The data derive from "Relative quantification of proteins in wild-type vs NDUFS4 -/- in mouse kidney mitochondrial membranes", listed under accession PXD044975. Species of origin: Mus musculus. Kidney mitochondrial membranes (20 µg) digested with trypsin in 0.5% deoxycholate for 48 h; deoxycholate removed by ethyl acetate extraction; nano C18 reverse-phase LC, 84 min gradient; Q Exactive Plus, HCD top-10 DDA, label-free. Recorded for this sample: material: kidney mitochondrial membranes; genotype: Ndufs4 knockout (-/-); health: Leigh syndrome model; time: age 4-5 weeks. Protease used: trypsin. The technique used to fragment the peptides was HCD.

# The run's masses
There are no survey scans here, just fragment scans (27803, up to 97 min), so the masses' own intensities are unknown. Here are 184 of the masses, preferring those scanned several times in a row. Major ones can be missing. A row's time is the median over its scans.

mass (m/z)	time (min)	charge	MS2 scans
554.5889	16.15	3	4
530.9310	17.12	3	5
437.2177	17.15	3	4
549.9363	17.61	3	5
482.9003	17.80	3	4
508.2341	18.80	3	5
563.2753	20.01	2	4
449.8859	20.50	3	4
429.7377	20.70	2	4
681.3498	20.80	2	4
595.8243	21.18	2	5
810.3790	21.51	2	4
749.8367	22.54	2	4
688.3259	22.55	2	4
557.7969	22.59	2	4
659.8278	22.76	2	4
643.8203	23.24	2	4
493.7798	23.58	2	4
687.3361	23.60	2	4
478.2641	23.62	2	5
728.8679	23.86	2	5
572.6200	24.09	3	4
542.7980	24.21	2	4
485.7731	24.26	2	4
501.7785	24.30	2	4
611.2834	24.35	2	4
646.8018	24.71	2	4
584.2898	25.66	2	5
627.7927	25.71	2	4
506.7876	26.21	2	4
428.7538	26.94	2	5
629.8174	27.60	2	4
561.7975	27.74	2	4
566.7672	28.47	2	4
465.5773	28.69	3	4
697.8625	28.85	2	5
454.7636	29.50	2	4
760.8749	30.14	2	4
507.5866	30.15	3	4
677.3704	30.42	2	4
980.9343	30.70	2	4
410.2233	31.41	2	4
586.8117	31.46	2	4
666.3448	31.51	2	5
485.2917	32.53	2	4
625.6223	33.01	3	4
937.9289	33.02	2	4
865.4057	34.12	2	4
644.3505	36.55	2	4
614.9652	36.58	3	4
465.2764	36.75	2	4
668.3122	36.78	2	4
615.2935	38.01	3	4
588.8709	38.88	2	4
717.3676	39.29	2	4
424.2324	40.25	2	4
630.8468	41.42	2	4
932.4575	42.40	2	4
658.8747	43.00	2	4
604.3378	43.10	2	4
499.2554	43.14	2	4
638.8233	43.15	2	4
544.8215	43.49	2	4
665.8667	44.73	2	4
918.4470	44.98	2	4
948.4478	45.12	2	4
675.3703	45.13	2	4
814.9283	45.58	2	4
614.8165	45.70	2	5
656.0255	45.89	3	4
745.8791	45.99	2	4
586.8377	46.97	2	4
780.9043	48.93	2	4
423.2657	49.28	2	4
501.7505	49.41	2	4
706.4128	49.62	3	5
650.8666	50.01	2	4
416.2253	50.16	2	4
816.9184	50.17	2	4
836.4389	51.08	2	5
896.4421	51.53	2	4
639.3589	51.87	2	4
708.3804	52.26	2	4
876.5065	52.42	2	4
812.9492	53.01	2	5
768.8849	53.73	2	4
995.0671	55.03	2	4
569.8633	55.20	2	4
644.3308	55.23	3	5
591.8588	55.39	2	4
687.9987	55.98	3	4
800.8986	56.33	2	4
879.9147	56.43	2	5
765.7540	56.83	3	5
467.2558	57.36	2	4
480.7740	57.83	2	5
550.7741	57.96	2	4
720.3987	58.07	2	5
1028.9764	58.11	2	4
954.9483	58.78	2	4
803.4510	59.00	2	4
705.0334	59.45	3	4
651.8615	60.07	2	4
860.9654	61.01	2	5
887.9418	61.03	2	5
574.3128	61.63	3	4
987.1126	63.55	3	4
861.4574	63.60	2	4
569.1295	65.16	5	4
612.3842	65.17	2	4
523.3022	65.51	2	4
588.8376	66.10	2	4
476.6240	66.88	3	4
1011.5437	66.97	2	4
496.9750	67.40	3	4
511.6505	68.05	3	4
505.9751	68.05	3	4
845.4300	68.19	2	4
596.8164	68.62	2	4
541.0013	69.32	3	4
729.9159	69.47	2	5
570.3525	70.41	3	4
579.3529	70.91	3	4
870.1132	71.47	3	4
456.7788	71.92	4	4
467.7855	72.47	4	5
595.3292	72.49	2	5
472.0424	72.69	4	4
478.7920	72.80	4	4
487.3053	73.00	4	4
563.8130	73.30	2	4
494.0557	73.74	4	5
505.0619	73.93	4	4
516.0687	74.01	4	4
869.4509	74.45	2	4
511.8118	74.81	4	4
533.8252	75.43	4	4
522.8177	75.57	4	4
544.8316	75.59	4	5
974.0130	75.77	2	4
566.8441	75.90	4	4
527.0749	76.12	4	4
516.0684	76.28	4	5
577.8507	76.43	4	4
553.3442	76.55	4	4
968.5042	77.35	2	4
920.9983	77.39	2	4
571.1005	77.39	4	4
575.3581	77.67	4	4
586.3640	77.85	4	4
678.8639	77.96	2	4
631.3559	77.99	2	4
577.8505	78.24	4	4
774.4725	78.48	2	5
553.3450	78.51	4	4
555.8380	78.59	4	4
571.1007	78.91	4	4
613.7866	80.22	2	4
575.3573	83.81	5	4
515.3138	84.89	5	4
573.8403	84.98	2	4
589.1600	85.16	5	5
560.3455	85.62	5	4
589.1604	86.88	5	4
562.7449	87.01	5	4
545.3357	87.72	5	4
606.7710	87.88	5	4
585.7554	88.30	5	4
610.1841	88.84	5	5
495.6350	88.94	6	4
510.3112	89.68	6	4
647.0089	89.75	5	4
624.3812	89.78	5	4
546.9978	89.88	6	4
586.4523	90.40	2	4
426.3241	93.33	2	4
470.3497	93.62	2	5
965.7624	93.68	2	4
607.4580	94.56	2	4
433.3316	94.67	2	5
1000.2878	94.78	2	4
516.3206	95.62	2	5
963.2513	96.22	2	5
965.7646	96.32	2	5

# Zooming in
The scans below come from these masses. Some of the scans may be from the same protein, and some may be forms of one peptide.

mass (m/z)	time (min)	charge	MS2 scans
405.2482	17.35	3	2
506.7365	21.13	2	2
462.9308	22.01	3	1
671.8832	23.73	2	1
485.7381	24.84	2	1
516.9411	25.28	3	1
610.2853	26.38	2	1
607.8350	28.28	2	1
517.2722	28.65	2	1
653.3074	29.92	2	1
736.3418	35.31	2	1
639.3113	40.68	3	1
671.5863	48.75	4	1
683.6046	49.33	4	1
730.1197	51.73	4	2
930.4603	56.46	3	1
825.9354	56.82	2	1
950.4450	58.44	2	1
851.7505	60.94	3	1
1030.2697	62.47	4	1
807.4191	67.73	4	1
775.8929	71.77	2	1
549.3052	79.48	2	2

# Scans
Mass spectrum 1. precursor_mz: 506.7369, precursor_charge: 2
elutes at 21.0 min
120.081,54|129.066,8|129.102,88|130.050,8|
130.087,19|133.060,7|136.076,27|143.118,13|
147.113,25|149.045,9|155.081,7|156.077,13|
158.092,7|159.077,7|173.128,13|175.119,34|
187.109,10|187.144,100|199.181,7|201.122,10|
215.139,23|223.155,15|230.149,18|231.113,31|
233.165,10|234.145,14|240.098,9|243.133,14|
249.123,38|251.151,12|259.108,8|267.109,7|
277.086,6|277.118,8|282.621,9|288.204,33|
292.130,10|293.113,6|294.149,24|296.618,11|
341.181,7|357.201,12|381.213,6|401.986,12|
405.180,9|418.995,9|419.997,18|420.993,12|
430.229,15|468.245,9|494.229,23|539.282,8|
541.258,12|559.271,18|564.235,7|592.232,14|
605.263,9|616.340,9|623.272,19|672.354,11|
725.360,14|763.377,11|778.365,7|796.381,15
What each peak is: 147.11 (y1 +K), 294.15 (y2 +M[+15.9949]), 494.23 (y4 +AE), 623.27 (y5 +E), 277.12 (b2 +EF), 129.10 (y1-H2O), 130.09 (y1-NH3), 230.15 (y2-CH4SO), 405.18 (y3-H2O), 430.23 (y4-CH4SO), 559.27 (y5-CH4SO), 605.26 (y5-H2O), 672.35 (y6-CH4SO), 259.11 (b2-H2O), 249.12 (a2), 120.08 (imm(F))
Call: EFIEAEM[+15.9949]K, probability 99%

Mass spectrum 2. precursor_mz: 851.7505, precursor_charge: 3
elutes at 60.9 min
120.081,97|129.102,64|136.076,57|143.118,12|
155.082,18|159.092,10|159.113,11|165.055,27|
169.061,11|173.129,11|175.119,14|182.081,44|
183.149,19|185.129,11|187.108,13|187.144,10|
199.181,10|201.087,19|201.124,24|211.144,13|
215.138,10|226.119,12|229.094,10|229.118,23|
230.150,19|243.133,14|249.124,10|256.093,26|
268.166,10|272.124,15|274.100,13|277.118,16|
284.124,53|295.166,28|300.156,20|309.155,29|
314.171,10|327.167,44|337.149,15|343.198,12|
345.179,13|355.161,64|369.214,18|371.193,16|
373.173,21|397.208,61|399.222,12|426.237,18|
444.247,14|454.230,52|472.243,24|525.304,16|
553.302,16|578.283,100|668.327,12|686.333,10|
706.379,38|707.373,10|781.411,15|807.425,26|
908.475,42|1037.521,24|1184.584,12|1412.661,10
What each peak is: 182.08 (y1 +Y), 295.17 (y2 +L), 578.28 (y5 +PGE), 706.38 (y6 +K), 807.43 (y7 +T), 908.48 (y8 +T), 1037.52 (y9 +E), 1184.58 (y10 +F), 1412.66 (y13 +GGN), 274.10 (b3 +EGS), 373.17 (b4 +V), 472.24 (b5 +V), 686.33 (b7 +VD), 345.18 (y6-NH3++), 169.06 (b2-H2O), 256.09 (b3-H2O), 355.16 (b4-H2O), 454.23 (b5-H2O), 553.30 (b6-H2O), 668.33 (b7-H2O), 781.41 (b8-H2O), 444.25 (a5), 155.08 (internal PG), 159.11 (internal SV-CO), 185.13 (internal LA), 187.11 (internal SV), 201.09 (internal AE), 201.12 (internal DL-CO), 215.14 (internal EL-CO), 229.09 (internal GGN), 229.12 (internal DL), 230.15 (internal TK), 243.13 (internal EL), 249.12 (internal FE-CO), 272.12 (internal AAE), 277.12 (internal FE), 284.12 (internal PGE), 300.16 (internal DLA), 314.17 (internal VVD), 343.20 (internal GSVV), 371.19 (internal DLAA), 397.21 (internal PGEL), 399.22 (internal VDLA), 120.08 (imm(F)), 136.08 (imm(Y))
Call: EGSVVVDLAAEAGGNFETTKPGELY, probability 99%

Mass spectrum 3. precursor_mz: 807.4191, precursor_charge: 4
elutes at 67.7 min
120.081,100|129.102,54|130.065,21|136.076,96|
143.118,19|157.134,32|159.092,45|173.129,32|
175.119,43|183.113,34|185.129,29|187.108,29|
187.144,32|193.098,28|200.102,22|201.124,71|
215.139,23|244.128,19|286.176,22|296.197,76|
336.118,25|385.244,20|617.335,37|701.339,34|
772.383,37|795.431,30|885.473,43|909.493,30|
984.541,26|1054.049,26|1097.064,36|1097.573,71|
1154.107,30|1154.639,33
What each peak is: 175.12 (y1 +R), 701.34 (y6), 772.38 (y7 +A), 885.47 (y8 +L), 984.54 (y9 +V), 1154.64 (y11 +AV), 795.43 (y15++), 1097.06 (y21++), 201.12 (b2 +VT), 385.24 (b4 +IA), 183.11 (b2-H2O), 296.20 (b3-H2O), 173.13 (a2), 157.13 (internal IA-CO), 185.13 (internal IA), 187.14 (internal TI-CO), 200.10 (internal AQ), 215.14 (internal TI), 286.18 (internal TIA), 336.12 (internal GYD), 120.08 (imm(F)), 136.08 (imm(Y)), 1097.57 (y21++ isotope)
Call: VTIAQGYDALSSMANISGYKAVVLAANHFGR selected as M+2, probability 65%; or VTIAQGYDALSSMAN[+0.9840]ISGYKAVVLAANHFGR selected as M+1, probability 25%

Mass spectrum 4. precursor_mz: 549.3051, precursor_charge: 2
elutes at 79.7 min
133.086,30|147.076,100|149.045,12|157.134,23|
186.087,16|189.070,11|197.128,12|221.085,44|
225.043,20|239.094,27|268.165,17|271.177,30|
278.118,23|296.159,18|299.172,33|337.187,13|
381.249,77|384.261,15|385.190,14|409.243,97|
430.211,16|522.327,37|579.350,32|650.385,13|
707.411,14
What each peak is: 409.24 (y3 +YVK), 522.33 (y4 +I), 650.39 (y5 +Q)
Call: AFDLQIYVK selected as M+1, probability 50%

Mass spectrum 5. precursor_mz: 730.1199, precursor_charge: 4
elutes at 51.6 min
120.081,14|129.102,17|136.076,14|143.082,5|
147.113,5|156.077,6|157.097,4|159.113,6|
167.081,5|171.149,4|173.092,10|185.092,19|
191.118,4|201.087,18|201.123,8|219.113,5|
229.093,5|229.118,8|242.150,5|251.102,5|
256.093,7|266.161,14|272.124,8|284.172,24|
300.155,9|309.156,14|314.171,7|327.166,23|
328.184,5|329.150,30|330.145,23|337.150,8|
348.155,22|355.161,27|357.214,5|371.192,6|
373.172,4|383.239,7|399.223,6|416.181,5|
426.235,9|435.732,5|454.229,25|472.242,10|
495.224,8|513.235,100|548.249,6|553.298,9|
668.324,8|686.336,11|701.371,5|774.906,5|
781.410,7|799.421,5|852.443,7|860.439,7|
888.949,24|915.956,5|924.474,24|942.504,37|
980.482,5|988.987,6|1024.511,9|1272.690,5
Compared with scan 2, this peptide measures about 364.22 Da heavier. Recurring here: that scan's b4, b5 and b7. Shifted by that mass: scan 2's y5 to 942.50 (y8 here), y8 to 1272.69 (y11 here).
What each peak is: 147.11 (y1 +K), 284.17 (y2 +H), 383.24 (y3 +V), 942.50 (y8), 1272.69 (y11 +TTK), 701.37 (y12++ +E), 774.91 (y13++ +F), 860.44 (y15++ +GN), 888.95 (y16++ +G), 924.47 (y17++ +A), 988.99 (y18++ +E), 1024.51 (y19++ +A), 373.17 (b4), 472.24 (b5 +V), 686.34 (b7 +VD), 799.42 (b8 +L), 129.10 (y1-H2O), 266.16 (y2-H2O), 915.96 (y17-NH3++), 980.48 (y18-NH3++), 256.09 (b3-H2O), 355.16 (b4-H2O), 454.23 (b5-H2O), 553.30 (b6-H2O), 668.32 (b7-H2O), 781.41 (b8-H2O), 852.44 (b9-H2O), 143.08 (internal AA), 173.09 (internal AE-CO), 201.09 (internal AE), 201.12 (internal DL-CO), 229.09 (internal GGN), 229.12 (internal DL), 272.12 (internal AAE), 300.16 (internal DLA), 314.17 (internal VVD), 371.19 (internal DLAA), 399.22 (internal VDLA), 120.08 (imm(F)), 136.08 (imm(Y))
Call: EGSVVVDLAAEAGGNFETTKPGELYVHK, probability 99%

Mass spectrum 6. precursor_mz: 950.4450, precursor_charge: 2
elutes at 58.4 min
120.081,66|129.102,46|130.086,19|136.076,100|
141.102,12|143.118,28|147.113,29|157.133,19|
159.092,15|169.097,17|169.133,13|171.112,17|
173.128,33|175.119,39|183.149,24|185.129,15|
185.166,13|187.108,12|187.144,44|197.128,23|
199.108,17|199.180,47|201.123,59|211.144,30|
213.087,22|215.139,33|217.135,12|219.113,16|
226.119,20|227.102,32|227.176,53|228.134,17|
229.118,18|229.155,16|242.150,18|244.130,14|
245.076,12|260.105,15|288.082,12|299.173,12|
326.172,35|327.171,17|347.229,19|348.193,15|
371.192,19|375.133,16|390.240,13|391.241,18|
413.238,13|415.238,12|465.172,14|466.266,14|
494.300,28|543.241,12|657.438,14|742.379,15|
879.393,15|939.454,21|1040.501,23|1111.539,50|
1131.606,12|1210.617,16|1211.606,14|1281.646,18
What each peak is: 147.11 (y1 +K), 494.30 (y4 +SFL), 939.45 (y8), 1040.50 (y9 +T), 1111.54 (y10 +A), 1210.62 (y11 +V), 1281.65 (y12 +A), 201.12 (b2 +VT), 129.10 (y1-H2O), 130.09 (y1-NH3), 390.24 (y3-NH3), 173.13 (a2), 242.15 (internal AVA), 260.11 (internal GMA), 288.08 (internal DDG), 348.19 (internal SFL), 375.13 (internal DGMA), 120.08 (imm(F)), 159.09 (imm(W))
Call: VTDDGMAVATGSWDSFLK, probability 90%

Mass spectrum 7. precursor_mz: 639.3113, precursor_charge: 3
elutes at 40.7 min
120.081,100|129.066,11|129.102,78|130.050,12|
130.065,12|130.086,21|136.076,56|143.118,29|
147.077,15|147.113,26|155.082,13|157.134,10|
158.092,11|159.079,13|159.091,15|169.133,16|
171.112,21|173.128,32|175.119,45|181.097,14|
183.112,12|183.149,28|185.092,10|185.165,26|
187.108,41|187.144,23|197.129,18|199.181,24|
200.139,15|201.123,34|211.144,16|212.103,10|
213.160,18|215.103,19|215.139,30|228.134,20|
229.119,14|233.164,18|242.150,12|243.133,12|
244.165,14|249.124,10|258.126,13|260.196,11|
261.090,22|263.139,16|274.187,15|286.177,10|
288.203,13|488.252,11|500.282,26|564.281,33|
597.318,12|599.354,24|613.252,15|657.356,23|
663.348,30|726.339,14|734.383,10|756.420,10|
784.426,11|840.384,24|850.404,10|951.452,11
What each peak is: 175.12 (y1 +R), 288.20 (y2 +I), 564.28 (y4 +EM[+15.9949]), 663.35 (y5 +V), 734.38 (y6 +A), 613.25 (b6), 726.34 (b7 +I), 840.38 (b8 +N), 158.09 (y1-NH3), 500.28 (y4-CH4SO), 599.35 (y5-CH4SO), 784.43 (y7-CH4SO)
Call: SGTHTEINLDNAVEM[+15.9949]IR, probability 90%

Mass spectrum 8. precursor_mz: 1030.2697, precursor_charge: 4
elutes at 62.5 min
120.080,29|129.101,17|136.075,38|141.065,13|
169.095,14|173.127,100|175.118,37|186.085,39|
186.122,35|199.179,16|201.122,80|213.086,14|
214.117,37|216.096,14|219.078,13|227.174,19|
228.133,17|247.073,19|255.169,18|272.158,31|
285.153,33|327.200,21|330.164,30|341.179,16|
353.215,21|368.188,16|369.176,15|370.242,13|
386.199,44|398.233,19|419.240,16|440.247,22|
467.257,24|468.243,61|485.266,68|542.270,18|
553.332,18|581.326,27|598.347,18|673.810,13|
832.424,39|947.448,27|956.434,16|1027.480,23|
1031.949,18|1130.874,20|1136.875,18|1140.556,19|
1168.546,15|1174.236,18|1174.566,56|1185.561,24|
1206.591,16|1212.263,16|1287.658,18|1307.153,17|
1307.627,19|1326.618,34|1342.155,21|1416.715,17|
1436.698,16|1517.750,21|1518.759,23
What each peak is: 175.12 (y1 +R), 419.24 (y3 +MI), 832.42 (y7), 947.45 (y8 +D), 1174.57 (y10 +NL), 1287.66 (y11 +I), 1416.72 (y12 +E), 1517.75 (y13 +T), 1185.56 (y21++), 1342.16 (y25++), 1174.24 (y34+++), 201.12 (b2 +SL), 272.16 (b3 +A), 386.20 (b4 +N), 485.27 (b5 +V), 598.35 (b6 +I), 368.19 (b4-H2O), 369.18 (b4-NH3), 467.26 (b5-H2O), 468.24 (b5-NH3), 581.33 (b6-NH3), 173.13 (a2), 186.09 (internal AN), 186.12 (internal GK), 199.18 (internal IL-CO), 214.12 (internal NV), 227.17 (internal IL), 228.13 (internal IN), 285.15 (internal ANV), 327.20 (internal NVI), 330.16 (internal EIS), 398.23 (internal LANV), 136.08 (imm(Y)), 1518.76 (y13 isotope)
Call: SLANVILGGYGTTSTAGGKPMEISGTHTEINLDNAVEMIR, probability 90%

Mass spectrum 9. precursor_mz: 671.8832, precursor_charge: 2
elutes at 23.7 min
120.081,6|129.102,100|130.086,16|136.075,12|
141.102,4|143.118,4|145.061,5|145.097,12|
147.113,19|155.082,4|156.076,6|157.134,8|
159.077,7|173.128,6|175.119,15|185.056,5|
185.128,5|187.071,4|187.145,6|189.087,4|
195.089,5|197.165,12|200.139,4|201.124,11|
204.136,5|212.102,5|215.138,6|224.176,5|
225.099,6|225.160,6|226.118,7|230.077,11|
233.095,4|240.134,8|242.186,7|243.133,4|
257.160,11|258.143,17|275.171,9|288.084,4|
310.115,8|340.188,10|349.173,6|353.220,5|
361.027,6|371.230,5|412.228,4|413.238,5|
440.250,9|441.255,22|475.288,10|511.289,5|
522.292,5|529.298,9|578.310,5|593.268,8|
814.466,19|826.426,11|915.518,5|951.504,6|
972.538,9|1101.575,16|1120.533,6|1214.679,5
What each peak is: 147.11 (y1 +K), 275.17 (y2 +Q), 475.29 (y4 +TV), 814.47 (y7 +PLE), 915.52 (y8 +T), 972.54 (y9 +G), 1101.58 (y10 +E), 1214.68 (y11 +I), 242.19 (b2 +KI), 371.23 (b3 +E), 529.30 (b5 +GT), 129.10 (y1-H2O), 130.09 (y1-NH3), 257.16 (y2-H2O), 258.14 (y2-NH3), 224.18 (b2-H2O), 225.16 (b2-NH3), 353.22 (b3-H2O), 511.29 (b5-H2O), 951.50 (b9-H2O), 340.19 (internal PLE)
Call: KIEGTPLETVQK, probability 99%

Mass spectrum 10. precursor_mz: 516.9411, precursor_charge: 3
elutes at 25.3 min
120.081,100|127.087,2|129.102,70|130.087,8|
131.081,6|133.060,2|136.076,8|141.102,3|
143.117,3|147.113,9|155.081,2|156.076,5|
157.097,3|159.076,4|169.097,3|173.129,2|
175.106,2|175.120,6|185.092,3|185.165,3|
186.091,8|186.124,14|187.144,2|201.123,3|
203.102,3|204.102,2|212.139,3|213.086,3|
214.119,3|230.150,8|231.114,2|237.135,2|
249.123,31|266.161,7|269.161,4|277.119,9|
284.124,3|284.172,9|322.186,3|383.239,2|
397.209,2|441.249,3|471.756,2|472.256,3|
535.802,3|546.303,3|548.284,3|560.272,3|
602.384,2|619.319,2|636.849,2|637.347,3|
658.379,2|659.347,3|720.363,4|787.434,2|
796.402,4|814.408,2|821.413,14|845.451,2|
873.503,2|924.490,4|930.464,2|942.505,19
Compared with scan 5, this peptide measures about 1368.65 Da lighter. Shared peaks include scan 5's y1, y2, y3 and y8.
What each peak is: 147.11 (y1 +K), 284.17 (y2 +H), 383.24 (y3 +V), 546.30 (y4 +Y), 845.45 (y7 +GEL), 942.51 (y8 +P), 471.76 (y8++), 535.80 (y9++ +K), 636.85 (y11++ +TT), 277.12 (b2 +FE), 129.10 (y1-H2O), 130.09 (y1-NH3), 266.16 (y2-H2O), 924.49 (y8-H2O), 249.12 (a2), 127.09 (internal PG-CO), 155.08 (internal PG), 175.11 (internal TT-CO), 185.09 (internal TT-H2O), 203.10 (internal TT), 212.14 (internal TK-H2O), 230.15 (internal TK), 237.14 (internal VH), 284.12 (internal PGE), 397.21 (internal PGEL), 560.27 (internal PGELY), 120.08 (imm(F)), 136.08 (imm(Y)), 472.26 (y8++ isotope)
Call: FETTKPGELYVHK, probability 99%

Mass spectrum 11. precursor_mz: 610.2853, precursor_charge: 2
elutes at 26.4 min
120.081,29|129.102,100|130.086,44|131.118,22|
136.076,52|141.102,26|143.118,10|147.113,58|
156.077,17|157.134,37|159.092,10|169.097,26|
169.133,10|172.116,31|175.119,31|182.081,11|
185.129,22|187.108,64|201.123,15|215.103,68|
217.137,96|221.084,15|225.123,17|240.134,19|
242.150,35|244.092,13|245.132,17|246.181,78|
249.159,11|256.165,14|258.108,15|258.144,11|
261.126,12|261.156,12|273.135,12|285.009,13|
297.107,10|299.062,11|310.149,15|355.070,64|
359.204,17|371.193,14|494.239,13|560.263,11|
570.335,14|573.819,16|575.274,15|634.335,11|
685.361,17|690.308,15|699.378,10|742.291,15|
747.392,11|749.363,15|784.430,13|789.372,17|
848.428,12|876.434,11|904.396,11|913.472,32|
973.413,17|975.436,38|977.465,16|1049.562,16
What each peak is: 175.12 (y1 +R), 359.20 (y3 +SP), 575.27 (y5 +TD), 690.31 (y6 +D), 789.37 (y7 +V), 904.40 (y8 +D), 975.44 (y9 +A), 245.13 (b2 +MI), 217.14 (a2)
Call: MIADVDTDSPR, probability 99%
Apparently also in the isolation window: IQEVDAQM[+15.9949]LR, charge 2, m/z 609.81; its peaks: 242.15 (b2), 371.19 (b3), 634.34 (y5), 749.36 (y6), 848.43 (y7), 977.47 (y8)

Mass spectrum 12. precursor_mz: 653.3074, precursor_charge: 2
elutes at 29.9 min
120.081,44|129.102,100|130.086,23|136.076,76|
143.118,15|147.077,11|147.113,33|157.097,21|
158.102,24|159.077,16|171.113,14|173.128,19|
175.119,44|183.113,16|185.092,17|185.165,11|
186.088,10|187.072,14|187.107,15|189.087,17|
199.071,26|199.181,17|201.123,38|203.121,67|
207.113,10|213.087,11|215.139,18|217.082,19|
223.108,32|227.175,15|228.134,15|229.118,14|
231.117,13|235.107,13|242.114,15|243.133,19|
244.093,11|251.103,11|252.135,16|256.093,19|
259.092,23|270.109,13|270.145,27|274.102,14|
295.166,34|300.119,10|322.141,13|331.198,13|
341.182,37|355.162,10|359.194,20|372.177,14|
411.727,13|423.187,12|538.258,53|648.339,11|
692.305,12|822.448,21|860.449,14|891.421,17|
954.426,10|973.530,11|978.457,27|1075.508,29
What each peak is: 147.11 (y1 +K), 648.34 (y6), 891.42 (y8 +DQ), 978.46 (y9 +S), 1075.51 (y10 +P), 538.26 (y10++), 231.12 (b2 +MV), 129.10 (y1-H2O), 130.09 (y1-NH3), 203.12 (a2)
Call: MVPSDQGEMALK, probability 65%

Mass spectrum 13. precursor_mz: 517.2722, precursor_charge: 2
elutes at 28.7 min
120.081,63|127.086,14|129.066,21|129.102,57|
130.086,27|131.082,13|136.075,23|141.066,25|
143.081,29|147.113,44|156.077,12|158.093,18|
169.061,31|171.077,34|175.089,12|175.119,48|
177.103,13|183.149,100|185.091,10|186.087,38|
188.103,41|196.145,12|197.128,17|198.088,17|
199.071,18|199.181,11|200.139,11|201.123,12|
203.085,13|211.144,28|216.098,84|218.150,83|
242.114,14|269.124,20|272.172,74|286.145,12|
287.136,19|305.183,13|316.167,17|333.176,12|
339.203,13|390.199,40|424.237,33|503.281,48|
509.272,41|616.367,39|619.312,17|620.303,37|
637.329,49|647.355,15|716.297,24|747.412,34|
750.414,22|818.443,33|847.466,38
What each peak is: 147.11 (y1 +K), 218.15 (y2 +A), 333.18 (y3 +D), 390.20 (y4 +G), 503.28 (y5 +L), 616.37 (y6 +L), 747.41 (y7 +M), 818.44 (y8 +A), 216.10 (b2 +NT), 287.14 (b3 +A), 129.10 (y1-H2O), 130.09 (y1-NH3), 200.14 (y2-H2O), 201.12 (y2-NH3), 198.09 (b2-H2O), 199.07 (b2-NH3), 269.12 (b3-H2O), 188.10 (a2), 316.17 (internal AML)
Call: NTAMLLGDAK, probability 99%

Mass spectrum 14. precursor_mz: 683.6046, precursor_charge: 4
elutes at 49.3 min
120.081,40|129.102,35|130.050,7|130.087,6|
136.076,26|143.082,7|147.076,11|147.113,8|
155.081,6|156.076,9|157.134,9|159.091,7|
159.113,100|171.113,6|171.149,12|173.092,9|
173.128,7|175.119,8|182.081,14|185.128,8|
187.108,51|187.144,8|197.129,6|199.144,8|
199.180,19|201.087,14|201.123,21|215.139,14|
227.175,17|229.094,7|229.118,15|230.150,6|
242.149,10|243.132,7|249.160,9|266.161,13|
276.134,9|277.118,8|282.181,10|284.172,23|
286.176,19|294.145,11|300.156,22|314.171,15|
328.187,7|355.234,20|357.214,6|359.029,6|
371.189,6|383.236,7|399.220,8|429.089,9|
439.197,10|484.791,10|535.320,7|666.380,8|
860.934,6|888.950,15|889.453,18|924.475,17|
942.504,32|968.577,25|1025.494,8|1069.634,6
Relative to scan 5, this peptide measures about 186.06 Da lighter. Shared peaks include scan 5's y1, y2, y3, y8, y16++ and y17++. Moved by the same mass: that scan's b4 to 187.11 (b2 here), b5 to 286.18 (b3 here).
What each peak is: 147.11 (y1 +K), 284.17 (y2 +H), 383.24 (y3 +V), 942.50 (y8), 888.95 (y16++), 924.48 (y17++ +A), 187.11 (b2 +SV), 286.18 (b3 +V), 129.10 (y1-H2O), 130.09 (y1-NH3), 266.16 (y2-H2O), 666.38 (b7-H2O), 159.11 (a2), 229.09 (internal GGN), 300.16 (internal DLA), 314.17 (internal VVD), 328.19 (internal VDL), 371.19 (internal DLAA), 399.22 (internal VDLA), 120.08 (imm(F)), 136.08 (imm(Y)), 889.45 (y16++ isotope)
Call: SVVVDLAAEAGGNFETTKPGELYVHK, probability 90%

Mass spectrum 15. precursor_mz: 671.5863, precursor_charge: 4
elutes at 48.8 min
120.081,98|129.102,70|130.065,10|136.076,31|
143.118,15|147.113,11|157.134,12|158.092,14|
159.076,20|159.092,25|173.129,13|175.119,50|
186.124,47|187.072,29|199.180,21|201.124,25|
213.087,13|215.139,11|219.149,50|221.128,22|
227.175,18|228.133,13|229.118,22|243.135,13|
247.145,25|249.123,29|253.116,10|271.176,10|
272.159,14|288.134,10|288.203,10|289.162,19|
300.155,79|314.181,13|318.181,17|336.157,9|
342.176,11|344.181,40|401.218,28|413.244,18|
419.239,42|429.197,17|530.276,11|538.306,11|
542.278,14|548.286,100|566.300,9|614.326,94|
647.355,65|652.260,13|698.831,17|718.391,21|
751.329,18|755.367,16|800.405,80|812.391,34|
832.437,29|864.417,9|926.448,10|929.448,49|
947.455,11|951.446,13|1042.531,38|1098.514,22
Relative to scan 8, the neutral mass is about 1434.73 Da lighter. Shared peaks include scan 8's y1, y3, y7 and y8.
What each peak is: 175.12 (y1 +R), 288.20 (y2 +I), 419.24 (y3 +M), 548.29 (y4 +E), 647.36 (y5 +V), 718.39 (y6 +A), 832.44 (y7 +N), 947.46 (y8 +D), 314.18 (b4), 542.28 (b6 +PM), 336.16 (b7++ +E), 698.83 (b14++), 755.37 (b15++ +I), 812.39 (b16++ +N), 926.45 (b18++ +LD), 271.18 (y2-NH3), 530.28 (y4-H2O), 929.45 (y8-H2O), 1042.53 (y9-H2O), 158.09 (a3), 300.16 (internal AVE), 344.18 (internal TEI)
Call: AGGKPMEISGTHTEINLDNAVEMIR, probability 99%

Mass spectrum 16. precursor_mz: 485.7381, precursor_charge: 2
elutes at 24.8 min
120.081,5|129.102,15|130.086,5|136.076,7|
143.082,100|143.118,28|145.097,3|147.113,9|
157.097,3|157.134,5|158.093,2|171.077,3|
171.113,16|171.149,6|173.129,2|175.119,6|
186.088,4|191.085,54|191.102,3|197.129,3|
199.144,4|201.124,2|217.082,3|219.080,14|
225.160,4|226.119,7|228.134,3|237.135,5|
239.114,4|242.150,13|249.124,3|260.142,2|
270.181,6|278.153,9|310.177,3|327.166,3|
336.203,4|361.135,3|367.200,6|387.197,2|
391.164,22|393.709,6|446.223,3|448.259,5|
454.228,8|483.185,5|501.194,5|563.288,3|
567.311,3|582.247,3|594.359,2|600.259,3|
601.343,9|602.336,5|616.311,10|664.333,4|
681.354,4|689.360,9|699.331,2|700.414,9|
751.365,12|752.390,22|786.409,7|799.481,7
What each peak is: 147.11 (y1 +K), 310.18 (y2 +Y), 367.20 (y3 +G), 454.23 (y4 +S), 567.31 (y5 +I), 681.35 (y6 +N), 752.39 (y7 +A), 219.08 (b2 +SM), 129.10 (y1-H2O), 130.09 (y1-NH3), 664.33 (y6-NH3), 191.09 (a2), 136.08 (imm(Y))
Call: SMANISGYK, probability 99%

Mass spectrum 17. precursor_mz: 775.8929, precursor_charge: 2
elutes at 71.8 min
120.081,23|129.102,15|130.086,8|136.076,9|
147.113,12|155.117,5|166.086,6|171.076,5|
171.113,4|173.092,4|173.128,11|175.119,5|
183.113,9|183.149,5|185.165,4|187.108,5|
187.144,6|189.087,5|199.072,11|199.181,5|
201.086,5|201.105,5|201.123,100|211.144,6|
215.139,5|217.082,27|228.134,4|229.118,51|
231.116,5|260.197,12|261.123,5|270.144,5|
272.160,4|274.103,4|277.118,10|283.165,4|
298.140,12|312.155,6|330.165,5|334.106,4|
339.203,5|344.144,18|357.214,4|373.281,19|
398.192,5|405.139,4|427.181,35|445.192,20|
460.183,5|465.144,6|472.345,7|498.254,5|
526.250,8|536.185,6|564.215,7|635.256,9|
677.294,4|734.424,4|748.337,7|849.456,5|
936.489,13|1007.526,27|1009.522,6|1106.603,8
What each peak is: 147.11 (y1 +K), 260.20 (y2 +L), 373.28 (y3 +L), 472.35 (y4 +V), 734.42 (y6 +MM), 849.46 (y7 +D), 936.49 (y8 +S), 1007.53 (y9 +A), 1106.60 (y10 +V), 229.12 (b2 +DL), 344.14 (b3 +D), 445.19 (b4 +T), 129.10 (y1-H2O), 130.09 (y1-NH3), 427.18 (b4-H2O), 526.25 (b5-H2O), 201.12 (a2), 171.11 (internal VA), 189.09 (internal DT-CO), 199.07 (internal DT-H2O), 217.08 (internal DT), 231.12 (internal MV), 272.16 (internal TVA), 274.10 (internal ASD), 312.16 (internal LDT-H2O), 330.17 (internal LDT), 334.11 (internal SDM), 465.14 (internal SDMM)
Call: DLDTVASDMMVLLK, probability 99%

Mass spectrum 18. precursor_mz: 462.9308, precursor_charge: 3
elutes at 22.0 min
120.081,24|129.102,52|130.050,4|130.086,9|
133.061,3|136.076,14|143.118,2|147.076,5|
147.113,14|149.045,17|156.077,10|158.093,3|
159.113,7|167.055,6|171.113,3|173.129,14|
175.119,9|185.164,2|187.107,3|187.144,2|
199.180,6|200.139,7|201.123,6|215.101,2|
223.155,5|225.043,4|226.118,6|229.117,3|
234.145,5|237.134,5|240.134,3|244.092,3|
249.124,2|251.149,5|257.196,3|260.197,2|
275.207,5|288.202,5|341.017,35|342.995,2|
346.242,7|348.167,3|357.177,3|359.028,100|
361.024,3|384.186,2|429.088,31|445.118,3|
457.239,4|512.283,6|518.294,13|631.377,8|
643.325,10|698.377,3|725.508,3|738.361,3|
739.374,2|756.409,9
What each peak is: 147.11 (y1 +K), 275.21 (y2 +K), 346.24 (y3 +A), 518.29 (y5 +GD), 631.38 (y6 +L), 512.28 (b5), 643.33 (b6 +M), 756.41 (b7 +L), 129.10 (y1-H2O), 130.09 (y1-NH3), 257.20 (y2-H2O), 739.37 (b7-NH3)
Call: KPNTAMLLGDAKK, probability 99%

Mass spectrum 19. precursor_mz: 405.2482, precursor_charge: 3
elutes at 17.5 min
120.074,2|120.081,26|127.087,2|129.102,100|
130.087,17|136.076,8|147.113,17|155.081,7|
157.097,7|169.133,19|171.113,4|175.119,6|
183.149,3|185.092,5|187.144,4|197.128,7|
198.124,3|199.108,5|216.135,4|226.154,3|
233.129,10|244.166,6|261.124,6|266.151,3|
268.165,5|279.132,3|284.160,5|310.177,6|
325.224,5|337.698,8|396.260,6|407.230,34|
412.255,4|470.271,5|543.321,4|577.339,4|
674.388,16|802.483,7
What each peak is: 147.11 (y1 +K), 310.18 (y2 +Y), 407.23 (y3 +P), 577.34 (y5 +GI), 674.39 (y6 +P), 337.70 (y6++), 802.48 (y7 +K), 543.32 (y10++ +SPV), 216.14 (b2 +KS), 157.10 (b3++ +P), 412.26 (b4 +V), 129.10 (y1-H2O), 130.09 (y1-NH3), 198.12 (b2-H2O), 199.11 (b2-NH3), 266.15 (internal SPV-H2O), 268.17 (internal PGI), 284.16 (internal SPV), 325.22 (internal PVK), 396.26 (internal KPGI), 136.08 (imm(Y))
Call: KSPVKPGIPYK, probability 99%

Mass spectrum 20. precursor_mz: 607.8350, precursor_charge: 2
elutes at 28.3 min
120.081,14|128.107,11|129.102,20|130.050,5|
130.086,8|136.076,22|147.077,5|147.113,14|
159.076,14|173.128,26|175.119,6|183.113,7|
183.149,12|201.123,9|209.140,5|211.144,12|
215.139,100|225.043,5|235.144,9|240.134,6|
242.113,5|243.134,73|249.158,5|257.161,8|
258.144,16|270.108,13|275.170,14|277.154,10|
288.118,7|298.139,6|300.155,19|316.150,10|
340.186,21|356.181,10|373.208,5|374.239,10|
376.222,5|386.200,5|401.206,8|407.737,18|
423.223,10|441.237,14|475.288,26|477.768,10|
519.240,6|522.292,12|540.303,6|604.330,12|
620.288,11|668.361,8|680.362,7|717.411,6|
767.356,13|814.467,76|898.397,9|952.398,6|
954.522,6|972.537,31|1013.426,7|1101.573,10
Against scan 9, the neutral mass is about 128.10 Da lighter. The peaks in common include that scan's y1, y2, y4, y7, y9 and y10. Moved by the same mass: that scan's b3 to 243.13 (b2 here), b5 to 401.21 (b4 here).
What each peak is: 147.11 (y1 +K), 275.17 (y2 +Q), 374.24 (y3 +V), 475.29 (y4 +T), 604.33 (y5 +E), 717.41 (y6 +L), 814.47 (y7 +P), 407.74 (y7++), 972.54 (y9 +GT), 1101.57 (y10 +E), 243.13 (b2 +IE), 300.16 (b3 +G), 401.21 (b4 +T), 129.10 (y1-H2O), 130.09 (y1-NH3), 257.16 (y2-H2O), 258.14 (y2-NH3), 954.52 (y9-H2O), 477.77 (y9-H2O++), 215.14 (a2), 373.21 (a4), 159.08 (internal GT), 183.15 (internal PL-CO), 211.14 (internal PL), 270.11 (internal EGT-H2O), 288.12 (internal EGT), 340.19 (internal PLE), 441.24 (internal TPLE), 540.30 (internal PLETV), 668.36 (internal PLETVQ)
Call: IEGTPLETVQK, probability 99%
Apparently also in the isolation window: VTDMFTDQEK, charge 2, m/z 607.27; its peaks: 201.12 (b2), 316.15 (b3), 519.24 (y4), 620.29 (y5), 767.36 (y6), 898.40 (y7), 1013.43 (y8)

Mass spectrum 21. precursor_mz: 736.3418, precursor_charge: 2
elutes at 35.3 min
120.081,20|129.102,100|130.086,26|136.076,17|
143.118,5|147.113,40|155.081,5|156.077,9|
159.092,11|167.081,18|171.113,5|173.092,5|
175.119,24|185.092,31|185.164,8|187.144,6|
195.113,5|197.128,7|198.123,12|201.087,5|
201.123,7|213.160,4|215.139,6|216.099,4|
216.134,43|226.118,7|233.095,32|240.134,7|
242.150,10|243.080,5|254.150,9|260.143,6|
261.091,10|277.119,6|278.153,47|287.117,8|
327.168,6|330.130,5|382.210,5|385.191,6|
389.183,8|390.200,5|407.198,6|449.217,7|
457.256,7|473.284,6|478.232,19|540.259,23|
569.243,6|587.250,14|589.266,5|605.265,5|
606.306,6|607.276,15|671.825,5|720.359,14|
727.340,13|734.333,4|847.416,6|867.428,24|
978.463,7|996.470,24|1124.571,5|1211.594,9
What each peak is: 147.11 (y1 +K), 278.15 (y2 +M), 407.20 (y3 +E), 478.23 (y4 +A), 607.28 (y5 +E), 720.36 (y6 +I), 867.43 (y7 +F), 996.47 (y8 +E), 1124.57 (y9 +K), 1211.59 (y10 +S), 606.31 (y10++), 671.83 (y11++ +M), 261.09 (b2 +EM), 605.27 (b5 +SKE), 129.10 (y1-H2O), 130.09 (y1-NH3), 260.14 (y2-H2O), 389.18 (y3-H2O), 589.27 (y5-H2O), 978.46 (y8-H2O), 243.08 (b2-H2O), 587.25 (b5-H2O), 233.10 (a2), 727.34 (prec-H2O++), 173.09 (internal EA-CO), 198.12 (internal SK-H2O), 201.09 (internal EA), 216.13 (internal SK), 277.12 (internal EF), 330.13 (internal EAE), 390.20 (internal EFI), 120.08 (imm(F))
Call: EMSKEFIEAEMK, probability 99%

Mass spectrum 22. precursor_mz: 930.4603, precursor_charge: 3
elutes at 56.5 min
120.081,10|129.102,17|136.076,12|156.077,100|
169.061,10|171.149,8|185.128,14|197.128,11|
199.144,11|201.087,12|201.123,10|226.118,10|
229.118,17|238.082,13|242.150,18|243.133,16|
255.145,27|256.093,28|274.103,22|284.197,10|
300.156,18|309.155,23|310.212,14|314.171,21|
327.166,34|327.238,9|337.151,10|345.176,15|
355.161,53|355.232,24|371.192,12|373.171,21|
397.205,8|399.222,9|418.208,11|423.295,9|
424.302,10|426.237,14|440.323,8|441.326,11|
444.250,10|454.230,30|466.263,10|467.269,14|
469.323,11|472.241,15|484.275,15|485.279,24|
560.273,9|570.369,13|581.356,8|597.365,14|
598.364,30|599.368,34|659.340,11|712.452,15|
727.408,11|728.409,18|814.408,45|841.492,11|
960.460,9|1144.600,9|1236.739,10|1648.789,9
Against scan 5, the neutral mass is about 128.09 Da lighter. Recurring here: scan 5's b4 and b5. Shifted by that mass, divided by the ion's charge: that scan's y2 to 156.08 (y1 here), y3 to 255.15 (y2 here), y8 to 814.41 (y7 here), y11 to 1144.60 (y10 here), y19++ to 960.46 (y18++ here).
What each peak is: 156.08 (y1 +H), 255.15 (y2 +V), 418.21 (y3 +Y), 814.41 (y7), 1144.60 (y10 +TTK), 1648.79 (y15), 960.46 (y18++ +AEA), 274.10 (b3 +EGS), 373.17 (b4 +V), 472.24 (b5 +V), 169.06 (b2-H2O), 256.09 (b3-H2O), 355.16 (b4-H2O), 454.23 (b5-H2O), 345.18 (a4), 300.16 (internal DLA), 314.17 (internal VVD), 371.19 (internal DLAA), 397.21 (internal PGEL), 399.22 (internal VDLA), 560.27 (internal PGELY), 659.34 (internal PGELYV), 120.08 (imm(F)), 136.08 (imm(Y))
Call: EGSVVVDLAAEAGGNFETTKPGELYVH, probability 90%

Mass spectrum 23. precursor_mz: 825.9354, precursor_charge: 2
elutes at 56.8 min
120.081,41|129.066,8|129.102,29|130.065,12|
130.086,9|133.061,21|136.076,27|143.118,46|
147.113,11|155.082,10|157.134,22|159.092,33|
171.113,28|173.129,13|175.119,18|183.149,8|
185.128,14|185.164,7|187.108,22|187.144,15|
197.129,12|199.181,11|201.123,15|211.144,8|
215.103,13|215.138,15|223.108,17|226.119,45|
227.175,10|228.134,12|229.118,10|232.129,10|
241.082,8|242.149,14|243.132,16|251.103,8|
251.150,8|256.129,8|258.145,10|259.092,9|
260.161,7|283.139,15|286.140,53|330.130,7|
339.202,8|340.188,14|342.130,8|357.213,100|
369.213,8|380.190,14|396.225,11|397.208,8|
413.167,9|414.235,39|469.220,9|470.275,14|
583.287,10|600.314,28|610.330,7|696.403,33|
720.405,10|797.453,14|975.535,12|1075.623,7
What each peak is: 133.06 (y1 +N), 232.13 (y2 +V), 610.33 (y5 +HIQ), 171.11 (b2 +GL), 286.14 (b3 +D), 215.10 (y2-NH3), 143.12 (a2), 258.15 (a3)
Call: GLDVDSLVIEHIQVN, probability 35%

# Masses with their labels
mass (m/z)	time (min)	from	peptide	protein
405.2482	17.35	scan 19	KSPVKPGIPYK	Nnt
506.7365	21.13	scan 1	EFIEAEM[+15.9949]K	Nnt
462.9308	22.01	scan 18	KPNTAMLLGDAKK	Nnt
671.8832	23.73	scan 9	KIEGTPLETVQK	Ndufb3
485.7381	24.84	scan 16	SMANISGYK	Nnt
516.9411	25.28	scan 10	FETTKPGELYVHK	Nnt
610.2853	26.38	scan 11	MIADVDTDSPR	Bax
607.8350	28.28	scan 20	IEGTPLETVQK	Ndufb3
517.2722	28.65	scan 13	NTAMLLGDAK	Nnt
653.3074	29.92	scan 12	MVPSDQGEMALK (uncertain)	Scpep1, if the peptide is right
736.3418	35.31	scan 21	EMSKEFIEAEMK	Nnt
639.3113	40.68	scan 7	SGTHTEINLDNAVEM[+15.9949]IR	Nnt
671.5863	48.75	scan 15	AGGKPMEISGTHTEINLDNAVEMIR	Nnt
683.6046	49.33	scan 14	SVVVDLAAEAGGNFETTKPGELYVHK	Nnt
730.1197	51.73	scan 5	EGSVVVDLAAEAGGNFETTKPGELYVHK	Nnt
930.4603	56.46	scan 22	EGSVVVDLAAEAGGNFETTKPGELYVH	Nnt
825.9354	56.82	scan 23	GLDVDSLVIEHIQVN (only a guess)	Rpl17, if the peptide is right
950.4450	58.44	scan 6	VTDDGMAVATGSWDSFLK	Gnb2 (or a close relative)
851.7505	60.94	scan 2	EGSVVVDLAAEAGGNFETTKPGELY	Nnt
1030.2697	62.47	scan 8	SLANVILGGYGTTSTAGGKPMEISGTHTEINLDNAVEMIR	Nnt
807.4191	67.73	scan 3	VTIAQGYDALSSMANISGYKAVVLAANHFGR selected as M+2 (uncertain)	Nnt
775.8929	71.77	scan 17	DLDTVASDMMVLLK	Scpep1
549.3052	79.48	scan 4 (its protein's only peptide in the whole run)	AFDLQIYVK selected as M+1 (only a guess)	Cdhr3, if the peptide is right (rests on one peptide)

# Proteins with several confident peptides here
- Scans 1, 2, 3, 5, 7, 8, 10, 13, 14, 15, 16, 18, 19, 21 and 22: 15 peptides of NAD(P) transhydrogenase, mitochondrial (Nnt, Q61941). These scans cover residues 45-55, 183-213, 291-302, 339-366, 883-922 and 1059-1071 of its 1086 residues.
- Scans 9 and 20: 2 peptides of NADH dehydrogenase [ubiquinone] 1 beta subcomplex subunit 3 (Ndufb3, Q9CQZ6). These scans cover residues 29-40 of its 104 residues.